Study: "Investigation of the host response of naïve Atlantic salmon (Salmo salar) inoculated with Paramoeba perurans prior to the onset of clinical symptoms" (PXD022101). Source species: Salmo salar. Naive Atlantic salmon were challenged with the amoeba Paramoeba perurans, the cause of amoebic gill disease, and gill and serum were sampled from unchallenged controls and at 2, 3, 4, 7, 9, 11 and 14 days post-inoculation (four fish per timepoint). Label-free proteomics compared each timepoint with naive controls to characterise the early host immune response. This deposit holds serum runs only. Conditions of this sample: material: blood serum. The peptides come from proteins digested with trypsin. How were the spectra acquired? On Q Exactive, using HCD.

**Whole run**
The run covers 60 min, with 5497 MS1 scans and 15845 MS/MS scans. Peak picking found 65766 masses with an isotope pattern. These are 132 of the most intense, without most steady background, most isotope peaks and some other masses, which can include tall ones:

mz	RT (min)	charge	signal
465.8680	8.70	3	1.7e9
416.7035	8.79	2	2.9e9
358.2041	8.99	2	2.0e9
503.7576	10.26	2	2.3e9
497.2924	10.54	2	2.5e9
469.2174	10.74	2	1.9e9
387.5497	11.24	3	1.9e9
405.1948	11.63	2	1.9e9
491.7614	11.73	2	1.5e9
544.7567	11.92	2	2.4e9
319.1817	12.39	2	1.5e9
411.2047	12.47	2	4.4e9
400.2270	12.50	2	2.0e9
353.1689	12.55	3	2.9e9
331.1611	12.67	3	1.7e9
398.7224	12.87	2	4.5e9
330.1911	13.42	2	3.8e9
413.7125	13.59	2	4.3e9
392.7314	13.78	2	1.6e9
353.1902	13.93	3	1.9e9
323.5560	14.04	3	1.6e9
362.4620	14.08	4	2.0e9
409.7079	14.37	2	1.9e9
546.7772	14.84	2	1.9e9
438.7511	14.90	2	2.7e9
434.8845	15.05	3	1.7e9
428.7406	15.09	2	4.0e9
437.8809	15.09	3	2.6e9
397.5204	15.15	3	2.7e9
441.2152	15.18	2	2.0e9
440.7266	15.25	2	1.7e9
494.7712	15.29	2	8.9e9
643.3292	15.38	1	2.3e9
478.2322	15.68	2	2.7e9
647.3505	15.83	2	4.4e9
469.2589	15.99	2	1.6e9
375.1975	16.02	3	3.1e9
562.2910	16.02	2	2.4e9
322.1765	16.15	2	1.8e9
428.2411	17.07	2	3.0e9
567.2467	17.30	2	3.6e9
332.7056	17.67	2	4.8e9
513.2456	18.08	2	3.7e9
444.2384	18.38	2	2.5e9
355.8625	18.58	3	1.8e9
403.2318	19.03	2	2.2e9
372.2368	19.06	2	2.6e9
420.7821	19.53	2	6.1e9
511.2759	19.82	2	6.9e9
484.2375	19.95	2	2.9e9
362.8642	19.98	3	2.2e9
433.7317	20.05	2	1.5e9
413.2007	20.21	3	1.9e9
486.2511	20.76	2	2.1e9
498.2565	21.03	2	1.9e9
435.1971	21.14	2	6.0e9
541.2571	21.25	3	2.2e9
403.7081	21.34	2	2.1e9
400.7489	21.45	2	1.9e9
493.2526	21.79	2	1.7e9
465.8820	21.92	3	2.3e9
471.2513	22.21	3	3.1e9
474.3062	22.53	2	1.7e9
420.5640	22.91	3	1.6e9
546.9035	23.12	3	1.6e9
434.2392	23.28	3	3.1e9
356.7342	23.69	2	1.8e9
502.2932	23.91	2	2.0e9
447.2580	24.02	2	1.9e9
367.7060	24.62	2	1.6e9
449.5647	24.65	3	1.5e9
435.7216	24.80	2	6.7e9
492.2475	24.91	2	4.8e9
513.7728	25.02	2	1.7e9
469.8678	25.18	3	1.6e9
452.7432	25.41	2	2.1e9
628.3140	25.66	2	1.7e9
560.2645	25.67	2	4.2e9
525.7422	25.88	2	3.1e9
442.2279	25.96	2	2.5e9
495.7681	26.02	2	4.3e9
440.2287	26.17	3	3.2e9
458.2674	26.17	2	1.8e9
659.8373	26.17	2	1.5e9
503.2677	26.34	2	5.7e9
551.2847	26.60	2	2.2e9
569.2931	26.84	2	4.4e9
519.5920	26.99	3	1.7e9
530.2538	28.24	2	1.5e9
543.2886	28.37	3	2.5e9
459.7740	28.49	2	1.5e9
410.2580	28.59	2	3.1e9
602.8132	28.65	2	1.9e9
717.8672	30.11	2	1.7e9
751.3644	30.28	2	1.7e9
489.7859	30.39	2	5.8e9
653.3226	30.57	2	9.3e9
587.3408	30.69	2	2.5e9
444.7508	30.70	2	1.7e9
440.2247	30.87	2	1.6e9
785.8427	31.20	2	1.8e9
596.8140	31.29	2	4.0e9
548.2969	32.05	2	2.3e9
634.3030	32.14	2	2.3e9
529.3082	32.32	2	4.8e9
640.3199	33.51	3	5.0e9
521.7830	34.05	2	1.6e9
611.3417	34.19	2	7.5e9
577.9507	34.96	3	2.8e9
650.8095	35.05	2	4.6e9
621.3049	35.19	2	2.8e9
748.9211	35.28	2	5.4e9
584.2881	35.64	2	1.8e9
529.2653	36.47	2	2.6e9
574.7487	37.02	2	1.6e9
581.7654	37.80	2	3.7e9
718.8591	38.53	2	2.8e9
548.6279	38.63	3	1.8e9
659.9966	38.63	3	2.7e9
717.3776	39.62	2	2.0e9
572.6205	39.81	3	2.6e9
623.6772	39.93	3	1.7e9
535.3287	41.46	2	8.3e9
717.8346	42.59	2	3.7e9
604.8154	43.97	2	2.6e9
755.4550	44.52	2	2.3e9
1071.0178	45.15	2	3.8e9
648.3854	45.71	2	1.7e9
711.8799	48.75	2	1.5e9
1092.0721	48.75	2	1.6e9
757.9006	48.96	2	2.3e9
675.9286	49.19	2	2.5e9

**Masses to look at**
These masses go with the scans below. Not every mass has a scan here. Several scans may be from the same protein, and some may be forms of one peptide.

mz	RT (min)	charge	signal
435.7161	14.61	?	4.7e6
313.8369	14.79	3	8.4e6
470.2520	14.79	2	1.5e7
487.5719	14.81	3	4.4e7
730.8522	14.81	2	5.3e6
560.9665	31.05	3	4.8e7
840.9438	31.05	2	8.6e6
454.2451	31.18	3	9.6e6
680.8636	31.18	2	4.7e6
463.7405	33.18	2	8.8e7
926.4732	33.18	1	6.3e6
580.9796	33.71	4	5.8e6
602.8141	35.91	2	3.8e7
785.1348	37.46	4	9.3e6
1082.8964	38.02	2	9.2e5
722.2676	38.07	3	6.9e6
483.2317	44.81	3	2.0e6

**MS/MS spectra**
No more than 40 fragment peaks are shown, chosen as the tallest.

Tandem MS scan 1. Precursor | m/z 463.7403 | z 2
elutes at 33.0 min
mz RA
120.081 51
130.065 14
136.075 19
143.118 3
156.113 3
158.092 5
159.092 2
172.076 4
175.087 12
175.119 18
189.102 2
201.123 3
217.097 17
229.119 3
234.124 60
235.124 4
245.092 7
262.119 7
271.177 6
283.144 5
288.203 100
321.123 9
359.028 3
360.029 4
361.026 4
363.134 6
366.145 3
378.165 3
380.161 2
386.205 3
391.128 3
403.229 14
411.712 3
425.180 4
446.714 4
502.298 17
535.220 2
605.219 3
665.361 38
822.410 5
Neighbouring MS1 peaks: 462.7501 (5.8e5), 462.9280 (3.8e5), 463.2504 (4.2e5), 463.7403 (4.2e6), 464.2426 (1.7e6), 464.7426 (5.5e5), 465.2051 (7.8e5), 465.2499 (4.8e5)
Peak identities: y1 at 175.119; y2 at 288.203; y3 at 403.229; y4 at 502.298; y5 at 665.361; b2 at 262.119; b3 at 425.180; y1-NH3 at 158.092; y2-NH3 at 271.177; y3-NH3 at 386.205; b2-NH3 at 245.092; a2 at 234.124; int DL-CO at 201.123; int DL at 229.119; int YVD at 378.165; imm(F) at 120.081; imm(Y) at 136.075
Sequence: NFYVDLR
Est. probability: 0.99
Protein: Complement C3 (LOC106569365, A0A1S3LZ12)

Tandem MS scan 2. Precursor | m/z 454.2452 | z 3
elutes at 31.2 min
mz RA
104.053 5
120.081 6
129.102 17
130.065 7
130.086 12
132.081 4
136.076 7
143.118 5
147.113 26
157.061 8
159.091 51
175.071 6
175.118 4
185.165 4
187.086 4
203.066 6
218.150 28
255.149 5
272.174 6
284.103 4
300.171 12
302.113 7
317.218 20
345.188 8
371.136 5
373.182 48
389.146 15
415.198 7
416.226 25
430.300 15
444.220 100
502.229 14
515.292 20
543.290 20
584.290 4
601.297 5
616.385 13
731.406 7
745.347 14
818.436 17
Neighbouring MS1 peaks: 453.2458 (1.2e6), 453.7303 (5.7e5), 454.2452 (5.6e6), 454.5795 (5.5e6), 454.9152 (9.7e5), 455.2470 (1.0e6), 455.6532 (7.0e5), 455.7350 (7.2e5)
Peak identities: y1 at 147.113; y2 at 218.150; y3 at 317.218; y4 at 430.300; y5 at 616.385; y6 at 731.406; y7 at 818.436; b3 at 373.182; b4 at 444.220; b5 at 543.290; b7 at 745.347; y1-H2O at 129.102; y1-NH3 at 130.086; a3 at 345.188; a4 at 416.226; a5 at 515.292; int SD-CO at 175.071; int SD at 203.066; int WL-CO at 272.174; int WL at 300.171; int DW at 302.113; int SDW-H2O at 371.136; int SDW at 389.146; int DWL at 415.198; int SDWL at 502.229; imm(W) at 159.091
Sequence: RSEAVSDWLVAK
Est. probability: 0.99
Protein: Complement C3 (LOC106569365, A0A1S3LZ12)

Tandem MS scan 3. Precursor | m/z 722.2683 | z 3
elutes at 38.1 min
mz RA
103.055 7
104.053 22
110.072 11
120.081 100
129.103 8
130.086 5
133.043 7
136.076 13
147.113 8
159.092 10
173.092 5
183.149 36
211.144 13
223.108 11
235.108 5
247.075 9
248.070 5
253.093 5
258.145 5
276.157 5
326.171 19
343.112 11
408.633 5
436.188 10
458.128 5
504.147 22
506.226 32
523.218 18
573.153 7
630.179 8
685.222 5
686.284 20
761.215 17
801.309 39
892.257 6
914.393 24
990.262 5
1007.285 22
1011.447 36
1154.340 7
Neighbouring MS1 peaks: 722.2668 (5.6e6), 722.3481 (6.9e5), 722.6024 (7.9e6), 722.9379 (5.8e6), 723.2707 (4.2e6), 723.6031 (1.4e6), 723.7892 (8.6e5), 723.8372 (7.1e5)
Peak identities: y1 at 147.113; y2 at 276.157; y3 at 436.188; y4 at 523.218; y5 at 686.284; y6 at 801.309; y7 at 914.393; y8 at 1011.447; y8++ at 506.226; b3 at 458.128; b4 at 573.153; b5 at 630.179; b6 at 761.215; b7 at 892.257; b8 at 1007.285; b8++ at 504.147; b9 at 1154.340; y1-H2O at 129.103; y1-NH3 at 130.086; y2-H2O at 258.145; a1 at 133.043; int PL-CO at 183.149; int PL at 211.144; int MD at 247.075; int SC[Carbamidomethyl] at 248.070; int HD at 253.093; int PLD at 326.171; imm(M) at 104.053; imm(H) at 110.072; imm(F) at 120.081; imm(Y) at 136.076
Sequence: C[Carbamidomethyl]C[Carbamidomethyl]HDGMMDFPLDYSC[Carbamidomethyl]EK
Est. probability: 0.99
Protein: Complement C3 (LOC106569365, A0A1S3LZ12)

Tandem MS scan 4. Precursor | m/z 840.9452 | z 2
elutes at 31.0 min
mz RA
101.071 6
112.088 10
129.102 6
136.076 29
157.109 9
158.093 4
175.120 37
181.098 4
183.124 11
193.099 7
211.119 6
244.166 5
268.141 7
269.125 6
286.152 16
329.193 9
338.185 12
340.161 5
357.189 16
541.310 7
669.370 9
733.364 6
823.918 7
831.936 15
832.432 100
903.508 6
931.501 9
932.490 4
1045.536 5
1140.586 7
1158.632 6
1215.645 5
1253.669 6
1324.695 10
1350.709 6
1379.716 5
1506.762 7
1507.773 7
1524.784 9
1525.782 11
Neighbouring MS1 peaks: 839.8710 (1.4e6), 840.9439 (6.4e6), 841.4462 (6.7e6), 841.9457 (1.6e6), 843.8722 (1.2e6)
Peak identities: y1 at 175.120; y9 at 1140.586; y10 at 1253.669; y11 at 1324.695; y13 at 1524.784; b3 at 357.189; b5 at 541.310; b6 at 669.370; b7 at 832.432; b8 at 931.501; b9 at 1045.536; b10 at 1158.632; b11 at 1215.645; b13 at 1506.762; y1-H2O at 157.109; y1-NH3 at 158.093; y2-NH3 at 286.152; y6-NH3 at 733.364; y13-NH3 at 1507.773; b2-NH3 at 211.119; b3-NH3 at 340.161; a3 at 329.193; a8 at 903.508; precursor-H2O++ at 831.936; imm(Q) at 101.071; imm(R-NH3) at 112.088; imm(Y) at 136.076; y13 13C at 1525.782
Sequence: RAEALQYVNLGYQR
Est. probability: 0.99
Protein: Complement C3 (LOC106569365, A0A1S3LZ12)

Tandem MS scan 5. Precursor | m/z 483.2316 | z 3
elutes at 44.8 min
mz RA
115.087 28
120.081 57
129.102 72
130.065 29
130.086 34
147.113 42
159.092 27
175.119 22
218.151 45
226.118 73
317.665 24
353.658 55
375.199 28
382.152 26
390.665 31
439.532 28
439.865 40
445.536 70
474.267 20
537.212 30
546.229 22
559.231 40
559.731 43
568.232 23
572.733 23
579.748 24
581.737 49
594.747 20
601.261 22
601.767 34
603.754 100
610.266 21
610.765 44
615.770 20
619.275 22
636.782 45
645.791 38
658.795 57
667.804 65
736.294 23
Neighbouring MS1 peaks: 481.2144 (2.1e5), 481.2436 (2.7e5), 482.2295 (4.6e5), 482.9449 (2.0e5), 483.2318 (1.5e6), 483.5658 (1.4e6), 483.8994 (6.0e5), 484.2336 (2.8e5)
Peak identities: y1 at 147.113; y2 at 218.151; y10++ at 619.275; y11++ at 667.804; y11+++ at 445.536; y1-H2O at 129.102; y1-NH3 at 130.086; y9-H2O++ at 546.229; y10-H2O++ at 610.266; y10-NH3++ at 610.765; y11-H2O++ at 658.795; imm(F) at 120.081
Sequence: IPQLTDFTFEAK plus a calcium ion in place of two protons (+37.947 Da), site not determined
Est. probability: 0.40
Alternative assignments: other - 0.60
Protein: Complement C3 (LOC106569365, A0A1S3LZ12), if the peptide is right

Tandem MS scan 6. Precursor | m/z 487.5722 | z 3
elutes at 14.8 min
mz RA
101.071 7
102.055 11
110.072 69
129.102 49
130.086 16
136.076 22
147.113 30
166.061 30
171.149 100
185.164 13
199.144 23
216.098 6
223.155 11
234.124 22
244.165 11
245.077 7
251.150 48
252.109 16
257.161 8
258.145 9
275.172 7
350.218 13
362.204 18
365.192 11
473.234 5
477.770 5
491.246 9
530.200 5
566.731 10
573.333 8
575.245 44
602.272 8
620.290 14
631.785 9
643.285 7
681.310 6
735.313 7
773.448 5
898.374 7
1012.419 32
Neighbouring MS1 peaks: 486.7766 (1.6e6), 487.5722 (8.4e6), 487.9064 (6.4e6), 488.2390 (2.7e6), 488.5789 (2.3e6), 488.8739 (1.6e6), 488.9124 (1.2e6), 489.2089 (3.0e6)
Peak identities: y1 at 147.113; y2 at 275.172; y3 at 362.204; y4 at 491.246; y5 at 620.290; y6 at 735.313; y7 at 898.374; y8 at 1012.419; y9++ at 575.245; y10++ at 631.785; y11++ at 681.310; b2 at 199.144; y1-H2O at 129.102; y1-NH3 at 130.086; y2-H2O at 257.161; y2-NH3 at 258.145; y4-H2O at 473.234; y5-H2O at 602.272; y9-NH3++ at 566.731; a2 at 171.149; int SQ at 216.098; int IH-CO at 223.155; int DE at 245.077; int IH at 251.150; int HN at 252.109; int VIH at 350.218; int IHN at 365.192; int HNYD at 530.200; imm(Q) at 101.071; imm(E) at 102.055; imm(H) at 110.072; imm(Y) at 136.076
Sequence: VVIHNYDEESQK
Est. probability: 0.99
Protein: Complement C3 (LOC106569365, A0A1S3LZ12)

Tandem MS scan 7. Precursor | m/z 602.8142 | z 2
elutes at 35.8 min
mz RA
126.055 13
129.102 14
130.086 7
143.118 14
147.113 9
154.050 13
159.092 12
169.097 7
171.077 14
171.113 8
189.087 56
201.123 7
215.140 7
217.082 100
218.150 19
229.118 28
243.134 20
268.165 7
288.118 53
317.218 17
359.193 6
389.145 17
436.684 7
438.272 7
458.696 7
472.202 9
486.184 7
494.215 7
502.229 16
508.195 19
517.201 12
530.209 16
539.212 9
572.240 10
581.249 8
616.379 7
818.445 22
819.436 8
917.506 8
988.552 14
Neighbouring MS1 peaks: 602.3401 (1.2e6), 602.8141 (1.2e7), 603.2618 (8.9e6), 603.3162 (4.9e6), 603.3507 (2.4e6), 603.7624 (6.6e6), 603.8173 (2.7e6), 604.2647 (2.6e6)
Relative to scan 2, the neutral mass is about 156.10 Da lighter. Recurring here: that scan's y1, y2, y3, y5 and y7. Shifted by that mass: scan 2's b3 to 217.082 (b2 here), b4 to 288.118 (b3 here).
Peak identities: y1 at 147.113; y2 at 218.150; y3 at 317.218; y5 at 616.379; y7 at 818.445; y8 at 917.506; y9 at 988.552; b2 at 217.082; b3 at 288.118; y1-H2O at 129.102; y1-NH3 at 130.086; y2-NH3 at 201.123; a2 at 189.087; int AV-CO at 143.118; int AV at 171.113; int SDW at 389.145; int SDWL at 502.229; imm(W) at 159.092
Sequence: SEAVSDWLVAK
Est. probability: 0.99
Protein: Complement C3 (LOC106569365, A0A1S3LZ12)

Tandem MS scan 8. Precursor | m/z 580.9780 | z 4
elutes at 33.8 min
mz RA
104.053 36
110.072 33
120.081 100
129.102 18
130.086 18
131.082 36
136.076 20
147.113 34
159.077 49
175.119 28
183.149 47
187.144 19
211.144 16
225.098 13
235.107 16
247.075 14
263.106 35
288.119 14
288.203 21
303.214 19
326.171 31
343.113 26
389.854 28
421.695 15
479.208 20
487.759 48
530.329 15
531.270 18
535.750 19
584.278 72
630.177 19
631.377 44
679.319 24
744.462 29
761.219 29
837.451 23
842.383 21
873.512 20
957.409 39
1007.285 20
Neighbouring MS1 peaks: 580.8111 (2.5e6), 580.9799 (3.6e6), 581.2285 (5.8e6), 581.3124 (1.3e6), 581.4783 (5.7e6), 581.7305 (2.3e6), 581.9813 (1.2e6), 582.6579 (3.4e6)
Relative to scan 3, the neutral mass is about 156.10 Da heavier. The peaks in common include that scan's b5, b6 and b8. Shifted by that mass, divided by the ion's charge: that scan's y1 to 303.214 (y2 here), y4 to 679.319 (y5 here), y5 to 842.383 (y6 here), y6 to 957.409 (y7 here), y8++ to 584.278 (y9++ here).
Peak identities: y1 at 175.119; y2 at 303.214; y5 at 679.319; y6 at 842.383; y6++ at 421.695; y7 at 957.409; y7++ at 479.208; y8++ at 535.750; y9++ at 584.278; y9+++ at 389.854; b5 at 630.177; b6 at 761.219; b8 at 1007.285; int PL-CO at 183.149; int PL at 211.144; int MD at 247.075; int PLD at 326.171; imm(M) at 104.053; imm(H) at 110.072; imm(F) at 120.081; imm(Y) at 136.076
Sequence: C[Carbamidomethyl]C[Carbamidomethyl]HDGMMDFPLDYSC[Carbamidomethyl]EKR
Est. probability: 0.99
Protein: Complement C3 (LOC106569365, A0A1S3LZ12)

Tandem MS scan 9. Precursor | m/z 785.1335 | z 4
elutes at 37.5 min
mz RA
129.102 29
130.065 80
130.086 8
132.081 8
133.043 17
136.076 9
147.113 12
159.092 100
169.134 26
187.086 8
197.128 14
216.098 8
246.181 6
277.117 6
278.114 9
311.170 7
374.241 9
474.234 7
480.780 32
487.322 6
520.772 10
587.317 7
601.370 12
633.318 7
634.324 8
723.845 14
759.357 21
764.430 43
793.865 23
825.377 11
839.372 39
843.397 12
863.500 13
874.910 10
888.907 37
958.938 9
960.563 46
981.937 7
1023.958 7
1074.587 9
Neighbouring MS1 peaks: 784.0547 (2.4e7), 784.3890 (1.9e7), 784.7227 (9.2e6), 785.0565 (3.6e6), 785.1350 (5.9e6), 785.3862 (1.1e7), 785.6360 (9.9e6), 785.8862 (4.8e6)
Peak identities: y1 at 147.113; y2 at 246.181; y3 at 374.241; y4 at 487.322; y5 at 601.370; y6 at 764.430; y7 at 863.500; y8++ at 480.780; y9 at 1074.587; b13++ at 723.845; b14++ at 759.357; b15++ at 839.372; b16++ at 888.907; b17++ at 981.937; y1-H2O at 129.102; y1-NH3 at 130.086; b3-H2O at 311.170; b18-NH3++ at 1023.958; int PV-CO at 169.134; int PV at 197.128; int TN at 216.098; int YN at 278.114; int NPVY at 474.234; int PVYNI at 587.317; imm(C(cam)) at 133.043; imm(Y) at 136.076; imm(W) at 159.092
Sequence: KAESLTASDREEEAC[Carbamidomethyl]VWTNPVYNIQVK
Est. probability: 0.99
Protein: Complement C3 (LOC106569365, A0A1S3LZ12)

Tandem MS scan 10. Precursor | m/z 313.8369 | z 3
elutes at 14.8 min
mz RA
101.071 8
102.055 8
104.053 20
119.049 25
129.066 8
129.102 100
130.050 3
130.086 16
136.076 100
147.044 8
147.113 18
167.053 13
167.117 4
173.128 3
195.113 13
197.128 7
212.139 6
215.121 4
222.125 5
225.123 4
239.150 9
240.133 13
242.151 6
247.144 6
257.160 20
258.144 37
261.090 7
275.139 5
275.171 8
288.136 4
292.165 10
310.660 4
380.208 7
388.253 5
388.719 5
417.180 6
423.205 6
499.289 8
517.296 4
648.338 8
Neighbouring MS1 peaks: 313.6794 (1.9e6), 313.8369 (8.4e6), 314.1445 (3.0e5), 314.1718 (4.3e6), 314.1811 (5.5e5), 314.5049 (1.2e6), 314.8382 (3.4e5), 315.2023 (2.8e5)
Peak identities: y1 at 147.113; y2 at 275.171; y3 at 388.253; y4 at 517.296; y5 at 648.338; y6++ at 388.719; b2 at 292.165; b3 at 423.205; y1-H2O at 129.102; y1-NH3 at 130.086; y2-H2O at 257.160; y2-NH3 at 258.144; y4-H2O at 499.289; y6-NH3++ at 380.208; b2-NH3 at 275.139; int IQ at 242.151; int ME at 261.090; imm(Q) at 101.071; imm(E) at 102.055; imm(M) at 104.053; imm(Y) at 136.076
Sequence: YKMEIQK
Est. probability: 0.99
Protein: Complement C3 (LOC106569365, A0A1S3LZ12)

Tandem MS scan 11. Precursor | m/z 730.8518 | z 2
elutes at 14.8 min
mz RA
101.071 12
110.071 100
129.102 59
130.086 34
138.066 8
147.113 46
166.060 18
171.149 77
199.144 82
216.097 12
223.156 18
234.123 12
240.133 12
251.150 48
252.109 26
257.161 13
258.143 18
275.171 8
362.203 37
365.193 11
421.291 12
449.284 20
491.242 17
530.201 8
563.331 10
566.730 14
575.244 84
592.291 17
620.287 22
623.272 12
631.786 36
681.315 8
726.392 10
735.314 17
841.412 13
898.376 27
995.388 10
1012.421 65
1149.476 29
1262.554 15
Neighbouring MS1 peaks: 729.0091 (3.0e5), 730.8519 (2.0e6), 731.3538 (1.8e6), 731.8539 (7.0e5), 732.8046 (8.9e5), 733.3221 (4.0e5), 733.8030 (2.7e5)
Same neutral mass as scan 6, in a different charge state and at about the same time. Shared peaks include scan 6's y4, y5, y6, y7, y8, y9++, y10++ and y11++.
Peak identities: y1 at 147.113; y2 at 275.171; y3 at 362.203; y4 at 491.242; y5 at 620.287; y6 at 735.314; y7 at 898.376; y8 at 1012.421; y9 at 1149.476; y9++ at 575.244; y10 at 1262.554; y10++ at 631.786; y11++ at 681.315; b2 at 199.144; b4 at 449.284; b5 at 563.331; b6 at 726.392; b7 at 841.412; y1-H2O at 129.102; y1-NH3 at 130.086; y2-H2O at 257.161; y2-NH3 at 258.143; y8-NH3 at 995.388; y9-NH3++ at 566.730; y10-NH3++ at 623.272; a2 at 171.149; a4 at 421.291; int SQ at 216.097; int IH-CO at 223.156; int IH at 251.150; int HN at 252.109; int IHN at 365.193; int HNYD at 530.201; imm(Q) at 101.071; imm(H) at 110.071
Sequence: VVIHNYDEESQK
Est. probability: 0.99
Protein: Complement C3 (LOC106569365, A0A1S3LZ12)

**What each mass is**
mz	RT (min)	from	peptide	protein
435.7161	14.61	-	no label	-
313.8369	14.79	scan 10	YKMEIQK	Complement C3 (A0A1S3LZ12)
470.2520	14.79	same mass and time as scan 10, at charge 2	YKMEIQK	Complement C3 (A0A1S3LZ12)
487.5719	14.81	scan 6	VVIHNYDEESQK	Complement C3 (A0A1S3LZ12)
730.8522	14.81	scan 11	VVIHNYDEESQK	Complement C3 (A0A1S3LZ12)
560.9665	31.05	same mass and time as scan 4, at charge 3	RAEALQYVNLGYQR	Complement C3 (A0A1S3LZ12)
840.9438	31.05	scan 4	RAEALQYVNLGYQR	Complement C3 (A0A1S3LZ12)
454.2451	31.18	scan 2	RSEAVSDWLVAK	Complement C3 (A0A1S3LZ12)
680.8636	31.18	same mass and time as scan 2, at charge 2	RSEAVSDWLVAK	Complement C3 (A0A1S3LZ12)
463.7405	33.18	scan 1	NFYVDLR	Complement C3 (A0A1S3LZ12)
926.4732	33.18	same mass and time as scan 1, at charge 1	NFYVDLR	Complement C3 (A0A1S3LZ12)
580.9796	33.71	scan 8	C[Carbamidomethyl]C[Carbamidomethyl]HDGMMDFPLDYSC[Carbamidomethyl]EKR	Complement C3 (A0A1S3LZ12)
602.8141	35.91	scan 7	SEAVSDWLVAK	Complement C3 (A0A1S3LZ12)
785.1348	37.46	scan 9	KAESLTASDREEEAC[Carbamidomethyl]VWTNPVYNIQVK	Complement C3 (A0A1S3LZ12)
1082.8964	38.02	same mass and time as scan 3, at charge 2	C[Carbamidomethyl]C[Carbamidomethyl]HDGMMDFPLDYSC[Carbamidomethyl]EK	Complement C3 (A0A1S3LZ12)
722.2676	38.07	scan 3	C[Carbamidomethyl]C[Carbamidomethyl]HDGMMDFPLDYSC[Carbamidomethyl]EK	Complement C3 (A0A1S3LZ12)
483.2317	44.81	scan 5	IPQLTDFTFEAK, carrying a calcium ion in place of two protons (+37.947 Da) at an undetermined site (only a guess)	Complement C3 (A0A1S3LZ12), if the peptide is right

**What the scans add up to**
- Scans 1, 2, 3, 4, 6, 7, 8, 9, 10 and 11: 9 peptides of Complement C3 (LOC106569365, A0A1S3LZ12). These scans cover residues 683-700, 819-825, 840-851, 1026-1039, 1230-1241, 1512-1538 and 1550-1556 of its 1642 residues. Scan 5 may belong here too.